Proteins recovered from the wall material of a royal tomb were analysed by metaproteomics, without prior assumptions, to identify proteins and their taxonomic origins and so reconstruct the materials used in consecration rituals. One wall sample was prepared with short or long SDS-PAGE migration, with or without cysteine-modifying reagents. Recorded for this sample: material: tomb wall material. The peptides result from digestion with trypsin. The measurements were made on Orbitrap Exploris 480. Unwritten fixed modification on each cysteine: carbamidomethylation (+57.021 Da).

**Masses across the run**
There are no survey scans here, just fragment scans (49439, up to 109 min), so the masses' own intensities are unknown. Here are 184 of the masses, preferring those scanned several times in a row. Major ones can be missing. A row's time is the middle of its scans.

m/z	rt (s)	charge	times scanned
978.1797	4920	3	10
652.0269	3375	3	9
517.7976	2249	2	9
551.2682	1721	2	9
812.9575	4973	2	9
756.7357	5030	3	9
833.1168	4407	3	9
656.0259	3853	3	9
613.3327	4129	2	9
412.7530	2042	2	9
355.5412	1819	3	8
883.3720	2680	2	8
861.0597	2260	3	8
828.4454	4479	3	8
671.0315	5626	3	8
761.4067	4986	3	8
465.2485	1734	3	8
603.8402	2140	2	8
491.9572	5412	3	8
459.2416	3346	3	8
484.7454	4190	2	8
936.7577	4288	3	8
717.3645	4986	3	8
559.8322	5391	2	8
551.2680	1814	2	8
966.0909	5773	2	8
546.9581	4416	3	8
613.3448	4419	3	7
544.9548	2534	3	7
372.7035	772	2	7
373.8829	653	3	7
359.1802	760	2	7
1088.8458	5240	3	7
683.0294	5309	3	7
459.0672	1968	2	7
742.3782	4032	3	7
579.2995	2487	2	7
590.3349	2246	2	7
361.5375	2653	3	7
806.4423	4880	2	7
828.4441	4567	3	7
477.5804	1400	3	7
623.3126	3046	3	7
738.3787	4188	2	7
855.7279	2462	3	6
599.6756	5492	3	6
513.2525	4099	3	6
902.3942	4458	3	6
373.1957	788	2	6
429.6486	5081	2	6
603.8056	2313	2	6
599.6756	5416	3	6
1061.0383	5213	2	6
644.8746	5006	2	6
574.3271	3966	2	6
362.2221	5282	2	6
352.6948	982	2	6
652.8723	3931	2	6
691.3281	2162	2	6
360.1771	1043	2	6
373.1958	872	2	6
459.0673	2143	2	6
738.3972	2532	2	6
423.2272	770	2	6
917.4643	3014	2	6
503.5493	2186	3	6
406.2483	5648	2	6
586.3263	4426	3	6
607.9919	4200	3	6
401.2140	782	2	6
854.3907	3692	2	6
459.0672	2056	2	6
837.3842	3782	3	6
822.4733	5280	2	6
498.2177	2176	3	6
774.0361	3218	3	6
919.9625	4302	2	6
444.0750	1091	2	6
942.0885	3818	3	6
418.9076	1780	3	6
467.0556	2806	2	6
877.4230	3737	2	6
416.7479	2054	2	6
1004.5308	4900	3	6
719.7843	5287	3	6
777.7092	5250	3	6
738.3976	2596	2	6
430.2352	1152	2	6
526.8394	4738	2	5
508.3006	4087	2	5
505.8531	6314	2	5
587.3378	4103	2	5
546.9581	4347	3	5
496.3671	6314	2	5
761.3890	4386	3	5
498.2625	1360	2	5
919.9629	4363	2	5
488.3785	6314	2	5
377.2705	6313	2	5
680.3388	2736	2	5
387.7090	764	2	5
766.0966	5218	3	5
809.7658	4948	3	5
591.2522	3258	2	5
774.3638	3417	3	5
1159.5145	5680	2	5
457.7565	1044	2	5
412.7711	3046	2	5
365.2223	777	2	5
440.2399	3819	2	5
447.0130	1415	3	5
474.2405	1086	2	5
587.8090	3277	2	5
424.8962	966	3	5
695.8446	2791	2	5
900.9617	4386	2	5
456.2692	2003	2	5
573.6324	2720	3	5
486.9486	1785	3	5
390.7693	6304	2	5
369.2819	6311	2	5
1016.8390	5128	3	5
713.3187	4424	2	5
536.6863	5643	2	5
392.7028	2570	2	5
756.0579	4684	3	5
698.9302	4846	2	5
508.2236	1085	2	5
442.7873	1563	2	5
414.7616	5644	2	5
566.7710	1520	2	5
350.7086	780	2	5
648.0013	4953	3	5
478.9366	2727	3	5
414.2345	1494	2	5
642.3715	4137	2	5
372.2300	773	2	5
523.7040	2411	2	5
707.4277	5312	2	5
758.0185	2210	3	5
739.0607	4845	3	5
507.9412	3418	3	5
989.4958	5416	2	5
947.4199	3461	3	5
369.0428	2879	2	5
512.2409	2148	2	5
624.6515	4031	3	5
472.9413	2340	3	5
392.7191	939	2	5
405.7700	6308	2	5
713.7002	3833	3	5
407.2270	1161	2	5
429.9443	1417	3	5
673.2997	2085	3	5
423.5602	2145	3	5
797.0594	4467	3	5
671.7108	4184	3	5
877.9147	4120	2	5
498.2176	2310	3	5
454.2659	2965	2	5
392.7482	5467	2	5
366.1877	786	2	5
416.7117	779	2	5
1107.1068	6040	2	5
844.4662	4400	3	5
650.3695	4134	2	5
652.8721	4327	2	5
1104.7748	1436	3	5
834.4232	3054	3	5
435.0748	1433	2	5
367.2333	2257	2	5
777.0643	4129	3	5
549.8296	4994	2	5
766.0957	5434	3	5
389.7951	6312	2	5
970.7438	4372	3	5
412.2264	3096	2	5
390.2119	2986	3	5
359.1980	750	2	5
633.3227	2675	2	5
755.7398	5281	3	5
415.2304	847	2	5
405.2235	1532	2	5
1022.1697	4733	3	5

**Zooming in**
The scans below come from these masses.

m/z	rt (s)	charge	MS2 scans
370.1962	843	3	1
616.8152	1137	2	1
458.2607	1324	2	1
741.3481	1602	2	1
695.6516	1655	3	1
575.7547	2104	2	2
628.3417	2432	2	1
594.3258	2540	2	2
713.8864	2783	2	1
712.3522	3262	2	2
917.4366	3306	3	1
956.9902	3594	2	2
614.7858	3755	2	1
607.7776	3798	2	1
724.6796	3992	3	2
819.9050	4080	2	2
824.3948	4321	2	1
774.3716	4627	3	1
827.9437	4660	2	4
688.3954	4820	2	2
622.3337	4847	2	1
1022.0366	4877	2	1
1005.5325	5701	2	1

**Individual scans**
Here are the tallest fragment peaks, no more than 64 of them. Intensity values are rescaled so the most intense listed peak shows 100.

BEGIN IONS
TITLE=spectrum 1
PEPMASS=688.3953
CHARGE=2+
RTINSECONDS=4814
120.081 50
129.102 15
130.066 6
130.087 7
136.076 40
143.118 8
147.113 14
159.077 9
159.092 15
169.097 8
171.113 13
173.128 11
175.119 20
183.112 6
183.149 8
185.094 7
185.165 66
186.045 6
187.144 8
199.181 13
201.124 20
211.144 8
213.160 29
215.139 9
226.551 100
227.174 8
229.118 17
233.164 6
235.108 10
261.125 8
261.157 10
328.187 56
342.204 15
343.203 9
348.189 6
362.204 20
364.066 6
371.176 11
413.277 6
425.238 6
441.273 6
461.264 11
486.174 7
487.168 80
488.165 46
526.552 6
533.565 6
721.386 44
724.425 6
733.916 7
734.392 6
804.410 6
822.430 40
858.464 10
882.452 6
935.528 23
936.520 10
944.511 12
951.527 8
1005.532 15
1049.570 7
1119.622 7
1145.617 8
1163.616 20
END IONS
What it could be:
1. VIDLLTPYVTGGK (99%)
Interpreted peaks:
147.113 → y1
261.157 → y3
362.204 → y4
461.264 → y5
721.386 → y7
822.430 → y8
935.528 → y9
1163.616 → y11
213.160 → b2
328.187 → b3
441.273 → b4
129.102 → y1-H2O
130.087 → y1-NH3
804.410 → y8-H2O
1145.617 → y11-H2O
185.165 → a2
413.277 → a4
342.204 → internal IDL
136.076 → imm. Y

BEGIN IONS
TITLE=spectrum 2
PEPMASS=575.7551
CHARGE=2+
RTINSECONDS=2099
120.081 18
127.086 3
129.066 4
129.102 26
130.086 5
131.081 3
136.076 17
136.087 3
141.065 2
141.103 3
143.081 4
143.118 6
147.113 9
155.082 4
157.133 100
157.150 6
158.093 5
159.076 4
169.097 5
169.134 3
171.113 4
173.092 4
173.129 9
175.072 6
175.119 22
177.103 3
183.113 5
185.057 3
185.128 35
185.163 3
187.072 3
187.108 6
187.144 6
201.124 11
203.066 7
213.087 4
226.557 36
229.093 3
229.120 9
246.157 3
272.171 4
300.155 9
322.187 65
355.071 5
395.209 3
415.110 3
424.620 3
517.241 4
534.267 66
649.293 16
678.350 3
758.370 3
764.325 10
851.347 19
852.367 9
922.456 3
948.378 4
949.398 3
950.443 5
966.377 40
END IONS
What it could be:
1. ALDSDDPDFR (99%)
Interpreted peaks:
175.119 → y1
322.187 → y2
534.267 → y4
649.293 → y5
764.325 → y6
851.347 → y7
966.377 → y8
185.128 → b2
300.155 → b3
158.093 → y1-NH3
517.241 → y4-NH3
157.133 → a2
175.072 → internal DS-CO
185.057 → internal DS-H2O
201.124 → internal LD-CO
203.066 → internal DS
213.087 → internal DP
229.120 → internal LD
120.081 → imm. F

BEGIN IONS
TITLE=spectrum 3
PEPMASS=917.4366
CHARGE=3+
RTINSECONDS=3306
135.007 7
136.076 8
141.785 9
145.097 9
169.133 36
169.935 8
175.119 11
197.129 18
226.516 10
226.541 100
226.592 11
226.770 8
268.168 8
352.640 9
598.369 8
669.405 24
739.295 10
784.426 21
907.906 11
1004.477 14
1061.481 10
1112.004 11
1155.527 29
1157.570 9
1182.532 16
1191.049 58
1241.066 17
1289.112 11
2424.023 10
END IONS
What it could be:
1. ATPVASTDETYRDDESNLDAPVNLR via the M+1 peak (90%)
Interpreted peaks:
175.119 → y1
598.369 → y5
669.405 → y6
784.426 → y7
1061.481 → y18++
1112.004 → y19++
1155.527 → y20++
1191.049 → y21++
1289.112 → y23++
1182.532 → y21-NH3++
145.097 → a2
169.133 → internal PV-CO
197.129 → internal PV
136.076 → imm. Y

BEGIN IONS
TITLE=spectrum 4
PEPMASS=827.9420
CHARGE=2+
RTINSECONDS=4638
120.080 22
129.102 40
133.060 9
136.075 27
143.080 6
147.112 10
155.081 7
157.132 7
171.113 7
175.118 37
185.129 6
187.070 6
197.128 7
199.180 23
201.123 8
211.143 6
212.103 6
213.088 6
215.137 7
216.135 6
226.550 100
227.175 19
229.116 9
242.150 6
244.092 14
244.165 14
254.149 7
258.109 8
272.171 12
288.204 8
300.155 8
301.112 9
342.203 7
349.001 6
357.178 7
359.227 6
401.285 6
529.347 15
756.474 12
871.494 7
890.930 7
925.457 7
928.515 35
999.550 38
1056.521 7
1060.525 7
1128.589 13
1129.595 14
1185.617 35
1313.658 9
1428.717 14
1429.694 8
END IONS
What it could be:
1. LLDQGQ[Deamidated]AGDNIGALIR (99%)
Interpreted peaks:
175.118 → y1
288.204 → y2
401.285 → y3
529.347 → y5
756.474 → y7
871.494 → y8
928.515 → y9
999.550 → y10
1128.589 → y11
1185.617 → y12
1313.658 → y13
1428.717 → y14
227.175 → b2
342.203 → b3
199.180 → a2
242.150 → internal IGA
244.092 → internal AGD
258.109 → internal GQ[Deamidated]A
301.112 → internal DQG
357.178 → internal LDQ
1129.595 → y11 isotope

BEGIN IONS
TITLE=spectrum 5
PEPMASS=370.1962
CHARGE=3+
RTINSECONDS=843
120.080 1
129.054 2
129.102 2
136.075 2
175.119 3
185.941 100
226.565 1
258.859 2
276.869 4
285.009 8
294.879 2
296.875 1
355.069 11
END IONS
What it could be:
1. ANYTAADVKR (60%)
Interpreted peaks:
175.119 → y1
136.075 → imm. Y

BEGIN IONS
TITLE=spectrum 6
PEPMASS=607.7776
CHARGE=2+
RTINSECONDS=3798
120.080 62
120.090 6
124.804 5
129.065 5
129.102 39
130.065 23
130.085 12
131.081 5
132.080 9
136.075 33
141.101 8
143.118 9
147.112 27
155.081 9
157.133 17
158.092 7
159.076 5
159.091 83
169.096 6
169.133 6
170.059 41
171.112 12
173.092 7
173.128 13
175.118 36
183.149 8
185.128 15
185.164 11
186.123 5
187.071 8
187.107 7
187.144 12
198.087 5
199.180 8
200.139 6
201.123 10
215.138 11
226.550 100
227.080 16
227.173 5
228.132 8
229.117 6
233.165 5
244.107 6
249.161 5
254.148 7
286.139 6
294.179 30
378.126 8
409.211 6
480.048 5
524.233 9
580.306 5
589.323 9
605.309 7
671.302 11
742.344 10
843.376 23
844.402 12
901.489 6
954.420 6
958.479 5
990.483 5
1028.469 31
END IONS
What it could be:
1. WGQTAFDDFK (99%)
Interpreted peaks:
147.112 → y1
294.179 → y2
409.211 → y3
524.233 → y4
671.302 → y5
742.344 → y6
843.376 → y7
1028.469 → y9
244.107 → b2
129.102 → y1-H2O
130.085 → y1-NH3
954.420 → y8-NH3
378.126 → internal FDD
120.080 → imm. F
159.091 → imm. W

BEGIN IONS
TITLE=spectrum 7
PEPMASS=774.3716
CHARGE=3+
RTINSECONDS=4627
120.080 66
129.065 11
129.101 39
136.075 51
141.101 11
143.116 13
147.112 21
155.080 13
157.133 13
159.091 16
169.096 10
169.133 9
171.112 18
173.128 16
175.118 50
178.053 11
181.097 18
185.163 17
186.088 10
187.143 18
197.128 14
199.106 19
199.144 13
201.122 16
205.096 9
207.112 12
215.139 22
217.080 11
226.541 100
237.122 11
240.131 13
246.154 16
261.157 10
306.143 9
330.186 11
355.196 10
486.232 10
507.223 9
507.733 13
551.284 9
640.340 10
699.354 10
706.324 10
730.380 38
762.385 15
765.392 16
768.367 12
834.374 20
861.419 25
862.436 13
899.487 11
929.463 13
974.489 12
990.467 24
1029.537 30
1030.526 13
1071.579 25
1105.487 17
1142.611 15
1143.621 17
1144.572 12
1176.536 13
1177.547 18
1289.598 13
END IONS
What it could be:
1. MPSAVGYQPTLADEMGQLQER (99%)
Interpreted peaks:
175.118 → y1
730.380 → y6
861.419 → y7
990.467 → y8
1105.487 → y9
1176.536 → y10
1289.598 → y11
486.232 → b5
706.324 → b7
834.374 → b8
768.367 → precursor-H2O+++
355.196 → internal PSAV
136.075 → imm. Y
1177.547 → y10 isotope

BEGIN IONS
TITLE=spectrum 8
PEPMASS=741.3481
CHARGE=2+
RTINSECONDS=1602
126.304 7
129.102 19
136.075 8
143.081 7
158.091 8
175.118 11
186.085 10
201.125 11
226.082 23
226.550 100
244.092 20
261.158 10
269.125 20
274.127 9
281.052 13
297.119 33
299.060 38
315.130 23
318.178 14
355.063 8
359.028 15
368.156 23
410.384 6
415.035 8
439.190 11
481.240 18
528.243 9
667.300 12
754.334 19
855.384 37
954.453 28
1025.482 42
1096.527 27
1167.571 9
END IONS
What it could be:
1. ENAAAAVTSGEYGNK (99%)
Interpreted peaks:
261.158 → y2
318.178 → y3
481.240 → y4
667.300 → y6
754.334 → y7
855.384 → y8
954.453 → y9
1025.482 → y10
1096.527 → y11
1167.571 → y12
244.092 → b2
315.130 → b3
528.243 → b6
129.102 → y1-H2O
226.082 → b2-H2O
297.119 → b3-H2O
368.156 → b4-H2O
439.190 → b5-H2O
143.081 → internal AA
201.125 → internal VT
136.075 → imm. Y

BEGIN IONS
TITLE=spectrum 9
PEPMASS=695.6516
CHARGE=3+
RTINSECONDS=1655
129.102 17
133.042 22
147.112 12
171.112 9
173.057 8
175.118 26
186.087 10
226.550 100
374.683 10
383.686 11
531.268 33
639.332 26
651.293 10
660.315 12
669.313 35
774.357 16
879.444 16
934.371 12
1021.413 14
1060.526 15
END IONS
What it could be:
1. RPCGPTPLANSCNEPCVR (99%)
Interpreted peaks:
175.118 → y1
531.268 → y4
660.315 → y5
774.357 → y6
934.371 → y7
1021.413 → y8
669.313 → b6
383.686 → b7++
879.444 → b8
651.293 → b6-H2O
374.683 → b7-H2O++
186.087 → internal AN
133.042 → imm. C(cam)

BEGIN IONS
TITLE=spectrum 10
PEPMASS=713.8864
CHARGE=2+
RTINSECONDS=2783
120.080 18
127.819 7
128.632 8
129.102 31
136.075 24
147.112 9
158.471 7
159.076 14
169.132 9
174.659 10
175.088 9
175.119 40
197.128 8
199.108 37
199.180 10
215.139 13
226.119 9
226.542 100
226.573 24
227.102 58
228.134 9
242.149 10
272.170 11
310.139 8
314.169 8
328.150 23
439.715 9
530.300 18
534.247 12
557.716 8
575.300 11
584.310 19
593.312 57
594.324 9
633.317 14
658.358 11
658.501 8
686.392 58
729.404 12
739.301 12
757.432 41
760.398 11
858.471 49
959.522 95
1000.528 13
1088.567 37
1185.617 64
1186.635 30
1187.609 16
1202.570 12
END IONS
What it could be:
1. AGLPETTAGVQLNR (99%)
Interpreted peaks:
175.119 → y1
530.300 → y4
686.392 → y6
757.432 → y7
858.471 → y8
959.522 → y9
1088.567 → y10
1185.617 → y11
593.312 → y11++
242.149 → b3
584.310 → y11-H2O++
199.108 → internal PE-CO
227.102 → internal PE
228.134 → internal VQ
310.139 → internal PET-H2O
328.150 → internal PET

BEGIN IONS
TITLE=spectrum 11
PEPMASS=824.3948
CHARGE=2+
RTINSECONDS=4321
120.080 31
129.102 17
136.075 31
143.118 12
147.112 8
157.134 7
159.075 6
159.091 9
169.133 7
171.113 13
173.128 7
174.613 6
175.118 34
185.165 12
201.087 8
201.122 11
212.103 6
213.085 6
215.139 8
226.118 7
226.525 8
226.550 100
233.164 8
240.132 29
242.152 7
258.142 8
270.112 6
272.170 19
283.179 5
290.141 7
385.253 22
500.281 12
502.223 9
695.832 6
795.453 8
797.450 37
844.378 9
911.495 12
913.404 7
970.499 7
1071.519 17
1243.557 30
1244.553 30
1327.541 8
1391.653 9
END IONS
What it could be:
1. GSLFGDCNPTVDIPR (99%)
Interpreted peaks:
175.118 → y1
272.170 → y2
385.253 → y3
500.281 → y4
797.450 → y7
911.495 → y8
1071.519 → y9
1243.557 → y11
695.832 → y12++
258.142 → b3
240.132 → b3-H2O
120.080 → imm. F
1244.553 → y11 isotope

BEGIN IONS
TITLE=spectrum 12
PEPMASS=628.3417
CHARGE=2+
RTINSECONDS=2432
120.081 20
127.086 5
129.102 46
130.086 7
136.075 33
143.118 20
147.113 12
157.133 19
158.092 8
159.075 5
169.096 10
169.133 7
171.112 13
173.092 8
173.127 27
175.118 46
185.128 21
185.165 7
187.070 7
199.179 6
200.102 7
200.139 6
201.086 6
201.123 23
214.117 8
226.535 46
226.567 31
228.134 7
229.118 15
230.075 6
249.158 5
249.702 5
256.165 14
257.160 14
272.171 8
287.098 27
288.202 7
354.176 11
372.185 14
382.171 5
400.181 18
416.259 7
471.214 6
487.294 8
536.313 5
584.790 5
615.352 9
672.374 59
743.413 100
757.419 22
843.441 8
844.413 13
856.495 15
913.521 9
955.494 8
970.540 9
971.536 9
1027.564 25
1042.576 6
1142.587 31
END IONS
What it could be:
1. IDGGGIAGQAGALR (99%)
Interpreted peaks:
175.118 → y1
288.202 → y2
416.259 → y4
487.294 → y5
615.352 → y6
672.374 → y7
743.413 → y8
856.495 → y9
913.521 → y10
970.540 → y11
1027.564 → y12
1142.587 → y13
229.118 → b2
400.181 → b5
158.092 → y1-NH3
382.171 → b5-H2O
201.123 → a2
372.185 → a5
143.118 → internal GI-CO
157.133 → internal IA-CO
171.112 → internal GI
185.128 → internal IA
200.102 → internal QA
228.134 → internal GGI
230.075 → internal DGG
287.098 → internal DGGG
971.536 → y11 isotope

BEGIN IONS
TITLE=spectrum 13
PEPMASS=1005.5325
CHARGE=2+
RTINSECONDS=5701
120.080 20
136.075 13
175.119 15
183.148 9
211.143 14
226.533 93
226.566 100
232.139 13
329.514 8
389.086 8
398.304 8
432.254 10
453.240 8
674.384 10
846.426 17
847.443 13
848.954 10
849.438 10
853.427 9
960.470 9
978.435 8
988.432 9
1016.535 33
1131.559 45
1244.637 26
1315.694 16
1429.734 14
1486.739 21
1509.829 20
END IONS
What it could be:
1. VVDPLGNAIDGLGDIETVGR (99%)
Interpreted peaks:
175.119 → y1
232.139 → y2
432.254 → y4
674.384 → y6
846.426 → y8
1016.535 → y10
1131.559 → y11
1244.637 → y12
1315.694 → y13
1429.734 → y14
1486.739 → y15
848.954 → y17++

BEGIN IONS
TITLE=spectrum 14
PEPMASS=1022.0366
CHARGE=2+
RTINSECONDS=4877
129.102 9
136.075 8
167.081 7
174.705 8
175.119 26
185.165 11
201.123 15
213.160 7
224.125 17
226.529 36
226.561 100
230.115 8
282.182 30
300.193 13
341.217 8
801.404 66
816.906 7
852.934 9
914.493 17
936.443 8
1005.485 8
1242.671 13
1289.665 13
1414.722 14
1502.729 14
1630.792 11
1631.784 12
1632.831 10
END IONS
What it could be:
1. VTVIESGDTNLLPSDLVDR (90%)
Interpreted peaks:
175.119 → y1
914.493 → y8
1414.722 → y13
1630.792 → y15
201.123 → b2
300.193 → b3
801.404 → b8
1242.671 → b12
282.182 → b3-H2O
185.165 → internal VI-CO
213.160 → internal VI
341.217 → internal NLL
1631.784 → y15 isotope

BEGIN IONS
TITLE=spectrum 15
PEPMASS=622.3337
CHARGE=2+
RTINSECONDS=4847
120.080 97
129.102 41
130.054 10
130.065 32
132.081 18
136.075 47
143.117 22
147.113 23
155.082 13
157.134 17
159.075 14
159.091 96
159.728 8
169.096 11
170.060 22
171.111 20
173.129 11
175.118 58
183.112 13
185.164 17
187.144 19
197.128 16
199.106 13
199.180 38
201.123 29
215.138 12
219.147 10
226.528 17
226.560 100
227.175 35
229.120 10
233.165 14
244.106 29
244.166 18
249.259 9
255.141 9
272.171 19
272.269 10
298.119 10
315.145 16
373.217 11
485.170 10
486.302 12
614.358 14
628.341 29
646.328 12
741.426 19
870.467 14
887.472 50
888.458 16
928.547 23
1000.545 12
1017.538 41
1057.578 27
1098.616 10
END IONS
What it could be:
1. WGISWQITPR (50%)
2. WGLSWQITPR (50%)
Leucine and isoleucine cannot be told apart here.
Interpreted peaks under the best match:
175.118 → y1
272.171 → y2
373.217 → y3
486.302 → y4
614.358 → y5
887.472 → y7
1000.545 → y8
1057.578 → y9
244.106 → b2
255.141 → y2-NH3
159.091 → imm. W

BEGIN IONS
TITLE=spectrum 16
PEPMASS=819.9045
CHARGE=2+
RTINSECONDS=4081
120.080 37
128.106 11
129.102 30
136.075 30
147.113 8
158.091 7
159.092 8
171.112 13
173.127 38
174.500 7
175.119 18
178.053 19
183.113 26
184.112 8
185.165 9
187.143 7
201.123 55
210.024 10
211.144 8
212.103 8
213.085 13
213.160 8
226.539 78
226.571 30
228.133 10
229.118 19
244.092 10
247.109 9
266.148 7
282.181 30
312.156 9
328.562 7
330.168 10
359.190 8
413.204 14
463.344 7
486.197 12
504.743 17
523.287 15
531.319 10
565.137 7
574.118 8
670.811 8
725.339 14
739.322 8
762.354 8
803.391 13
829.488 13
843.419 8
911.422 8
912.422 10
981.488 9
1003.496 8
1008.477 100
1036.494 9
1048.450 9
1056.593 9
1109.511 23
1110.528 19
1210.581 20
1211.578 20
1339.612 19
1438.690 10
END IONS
What it could be:
1. VTVETTPWSDFQTK (99%)
Interpreted peaks:
147.113 → y1
523.287 → y4
725.339 → y6
911.422 → y7
1008.477 → y8
504.743 → y8++
1109.511 → y9
1210.581 → y10
1339.612 → y11
1438.690 → y12
201.123 → b2
129.102 → y1-H2O
359.190 → y3-NH3
183.113 → b2-H2O
282.181 → b3-H2O
173.127 → a2
229.118 → internal VE
312.156 → internal TVE-H2O
330.168 → internal TVE
486.197 → internal PWSD
120.080 → imm. F
159.092 → imm. W
1211.578 → y10 isotope

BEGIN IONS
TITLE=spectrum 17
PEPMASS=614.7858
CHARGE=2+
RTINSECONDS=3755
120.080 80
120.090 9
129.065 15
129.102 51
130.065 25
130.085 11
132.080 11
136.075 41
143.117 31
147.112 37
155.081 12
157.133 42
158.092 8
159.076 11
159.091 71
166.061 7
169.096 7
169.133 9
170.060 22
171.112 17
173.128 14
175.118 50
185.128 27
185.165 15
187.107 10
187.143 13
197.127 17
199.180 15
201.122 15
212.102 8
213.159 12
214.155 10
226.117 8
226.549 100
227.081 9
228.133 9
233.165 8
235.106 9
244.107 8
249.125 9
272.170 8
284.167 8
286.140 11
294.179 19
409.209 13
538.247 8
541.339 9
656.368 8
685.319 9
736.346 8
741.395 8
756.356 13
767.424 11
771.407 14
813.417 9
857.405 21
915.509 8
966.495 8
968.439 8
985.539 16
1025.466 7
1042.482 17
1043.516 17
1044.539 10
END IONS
What it could be: unknown

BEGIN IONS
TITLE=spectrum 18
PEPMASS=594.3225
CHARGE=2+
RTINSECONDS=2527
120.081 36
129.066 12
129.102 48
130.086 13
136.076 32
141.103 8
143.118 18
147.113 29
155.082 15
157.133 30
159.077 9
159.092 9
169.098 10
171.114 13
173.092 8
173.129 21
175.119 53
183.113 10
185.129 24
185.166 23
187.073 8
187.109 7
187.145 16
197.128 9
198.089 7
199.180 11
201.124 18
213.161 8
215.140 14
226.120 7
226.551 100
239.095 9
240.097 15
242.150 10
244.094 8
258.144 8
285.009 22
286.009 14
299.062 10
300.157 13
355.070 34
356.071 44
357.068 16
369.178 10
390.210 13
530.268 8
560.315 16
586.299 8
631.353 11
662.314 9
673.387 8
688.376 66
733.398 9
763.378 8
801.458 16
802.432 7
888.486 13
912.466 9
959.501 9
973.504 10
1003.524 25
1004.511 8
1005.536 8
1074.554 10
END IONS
What it could be:
1. LADSLGAAVGASR (99%)
Interpreted peaks:
175.119 → y1
390.210 → y4
560.315 → y6
631.353 → y7
688.376 → y8
801.458 → y9
888.486 → y10
1003.524 → y11
1074.554 → y12
185.129 → b2
300.157 → b3
369.178 → b4-H2O
157.133 → a2
242.150 → internal LGA
258.144 → internal SLG

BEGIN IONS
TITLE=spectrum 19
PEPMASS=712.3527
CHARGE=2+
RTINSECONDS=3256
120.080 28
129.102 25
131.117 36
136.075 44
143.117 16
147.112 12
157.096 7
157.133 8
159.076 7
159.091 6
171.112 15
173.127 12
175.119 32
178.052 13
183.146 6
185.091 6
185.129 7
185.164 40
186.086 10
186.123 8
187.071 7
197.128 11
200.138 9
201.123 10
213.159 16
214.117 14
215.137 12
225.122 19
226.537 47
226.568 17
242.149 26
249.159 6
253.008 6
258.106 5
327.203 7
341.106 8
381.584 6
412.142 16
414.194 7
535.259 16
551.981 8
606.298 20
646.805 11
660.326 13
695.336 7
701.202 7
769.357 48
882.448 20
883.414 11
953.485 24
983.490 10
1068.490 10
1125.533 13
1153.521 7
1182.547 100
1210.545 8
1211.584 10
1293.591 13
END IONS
What it could be:
1. IQGGDAIYASSWR (99%)
Interpreted peaks:
175.119 → y1
535.259 → y4
606.298 → y5
769.357 → y6
882.448 → y7
953.485 → y8
1068.490 → y9
1125.533 → y10
1182.547 → y11
242.149 → b2
1293.591 → y12-NH3
646.805 → y12-H2O++
225.122 → b2-NH3
157.133 → internal AI-CO
159.076 → internal AS
185.129 → internal AI
186.086 → internal QG
187.071 → internal DA
136.075 → imm. Y
159.091 → imm. W

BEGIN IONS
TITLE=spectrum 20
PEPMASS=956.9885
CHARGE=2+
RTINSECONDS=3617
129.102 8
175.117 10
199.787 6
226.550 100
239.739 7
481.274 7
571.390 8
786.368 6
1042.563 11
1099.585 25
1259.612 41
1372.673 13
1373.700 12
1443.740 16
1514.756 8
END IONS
What it could be:
1. GGGVGAAALCGGGGQGDALIVR (90%)
Interpreted peaks:
175.117 → y1
571.390 → y5
1042.563 → y11
1099.585 → y12
1259.612 → y13
1372.673 → y14
1443.740 → y15
1514.756 → y16

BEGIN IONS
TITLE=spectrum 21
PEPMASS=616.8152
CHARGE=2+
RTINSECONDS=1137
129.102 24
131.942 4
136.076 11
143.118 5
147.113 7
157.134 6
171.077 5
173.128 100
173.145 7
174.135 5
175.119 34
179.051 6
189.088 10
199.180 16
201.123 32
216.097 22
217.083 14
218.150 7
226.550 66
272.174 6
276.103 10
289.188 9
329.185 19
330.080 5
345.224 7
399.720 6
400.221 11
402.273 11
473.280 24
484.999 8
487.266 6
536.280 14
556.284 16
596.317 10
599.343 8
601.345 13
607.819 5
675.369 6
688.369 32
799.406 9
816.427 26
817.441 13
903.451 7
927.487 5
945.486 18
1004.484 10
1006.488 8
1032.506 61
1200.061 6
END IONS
What it could be:
1. SISEQSQGAGLR (99%)
Interpreted peaks:
175.119 → y1
345.224 → y3
473.280 → y5
601.345 → y6
688.369 → y7
816.427 → y8
945.486 → y9
1032.506 → y10
201.123 → b2
799.406 → y8-NH3
399.720 → y8-H2O++
173.128 → a2
607.819 → precursor-H2O++
189.088 → internal SE-CO
216.097 → internal QS
217.083 → internal SE

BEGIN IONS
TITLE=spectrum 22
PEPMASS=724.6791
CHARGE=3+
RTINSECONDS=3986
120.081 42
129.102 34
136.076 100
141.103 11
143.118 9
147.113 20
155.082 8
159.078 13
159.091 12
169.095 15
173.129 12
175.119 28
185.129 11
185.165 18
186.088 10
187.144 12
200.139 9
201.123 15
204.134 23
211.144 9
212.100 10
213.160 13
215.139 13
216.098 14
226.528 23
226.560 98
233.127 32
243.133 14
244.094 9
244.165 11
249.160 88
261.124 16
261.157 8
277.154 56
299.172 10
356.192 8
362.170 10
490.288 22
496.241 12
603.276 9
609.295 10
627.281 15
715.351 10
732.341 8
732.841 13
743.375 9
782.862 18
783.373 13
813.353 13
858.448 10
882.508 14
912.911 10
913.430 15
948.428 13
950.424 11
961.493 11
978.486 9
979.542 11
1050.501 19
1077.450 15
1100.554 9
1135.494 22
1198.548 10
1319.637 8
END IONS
What it could be:
1. YLAPYTGSAIGQHWMYEGK (99%)
Interpreted peaks:
147.113 → y1
204.134 → y2
496.241 → y4
627.281 → y5
813.353 → y6
950.424 → y7
1135.494 → y9
1319.637 → y11
732.341 → y13++
782.862 → y14++
912.911 → y16++
948.428 → y17++
277.154 → b2
129.102 → y1-H2O
249.160 → a2
216.098 → internal GSA
299.172 → internal IGQ
362.170 → internal PYT
136.076 → imm. Y
159.091 → imm. W
732.841 → y13++ isotope

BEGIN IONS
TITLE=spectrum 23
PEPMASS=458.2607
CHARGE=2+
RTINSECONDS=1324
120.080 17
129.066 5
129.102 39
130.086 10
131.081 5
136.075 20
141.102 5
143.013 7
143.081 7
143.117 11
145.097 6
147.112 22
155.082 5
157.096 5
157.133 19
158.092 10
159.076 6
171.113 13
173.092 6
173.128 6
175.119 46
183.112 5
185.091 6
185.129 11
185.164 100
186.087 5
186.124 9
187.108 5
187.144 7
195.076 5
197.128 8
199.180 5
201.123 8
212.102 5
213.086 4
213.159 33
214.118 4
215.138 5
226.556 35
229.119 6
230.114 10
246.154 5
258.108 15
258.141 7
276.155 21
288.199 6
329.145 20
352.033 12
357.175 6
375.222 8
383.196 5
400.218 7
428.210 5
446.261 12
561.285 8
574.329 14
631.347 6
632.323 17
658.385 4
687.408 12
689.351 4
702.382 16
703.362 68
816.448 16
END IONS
What it could be:
1. VLAADAVEK (99%)
Interpreted peaks:
147.112 → y1
276.155 → y2
375.222 → y3
446.261 → y4
561.285 → y5
632.323 → y6
703.362 → y7
816.448 → y8
213.159 → b2
129.102 → y1-H2O
130.086 → y1-NH3
258.141 → y2-H2O
400.218 → y8-NH3++
185.164 → a2
258.108 → internal AAD
329.145 → internal AADA
357.175 → internal ADAV

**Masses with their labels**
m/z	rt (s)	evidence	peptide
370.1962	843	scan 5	ANYTAADVKR (uncertain)
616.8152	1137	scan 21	SISEQSQGAGLR
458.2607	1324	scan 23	VLAADAVEK
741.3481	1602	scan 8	ENAAAAVTSGEYGNK
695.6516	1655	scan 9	RPCGPTPLANSCNEPCVR
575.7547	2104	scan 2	ALDSDDPDFR
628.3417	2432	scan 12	IDGGGIAGQAGALR
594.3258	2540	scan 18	LADSLGAAVGASR
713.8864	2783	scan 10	AGLPETTAGVQLNR
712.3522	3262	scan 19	IQGGDAIYASSWR
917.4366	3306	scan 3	ATPVASTDETYRDDESNLDAPVNLR via the M+1 peak
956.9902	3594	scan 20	GGGVGAAALCGGGGQGDALIVR
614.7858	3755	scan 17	no label
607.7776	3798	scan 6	WGQTAFDDFK
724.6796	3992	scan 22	YLAPYTGSAIGQHWMYEGK
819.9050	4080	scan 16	VTVETTPWSDFQTK
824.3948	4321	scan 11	GSLFGDCNPTVDIPR
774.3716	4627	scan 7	MPSAVGYQPTLADEMGQLQER
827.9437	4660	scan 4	LLDQGQ[Deamidated]AGDNIGALIR
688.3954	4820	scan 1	VIDLLTPYVTGGK
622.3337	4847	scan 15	WGISWQITPR (I or L uncertain)
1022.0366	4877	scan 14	VTVIESGDTNLLPSDLVDR
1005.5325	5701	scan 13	VVDPLGNAIDGLGDIETVGR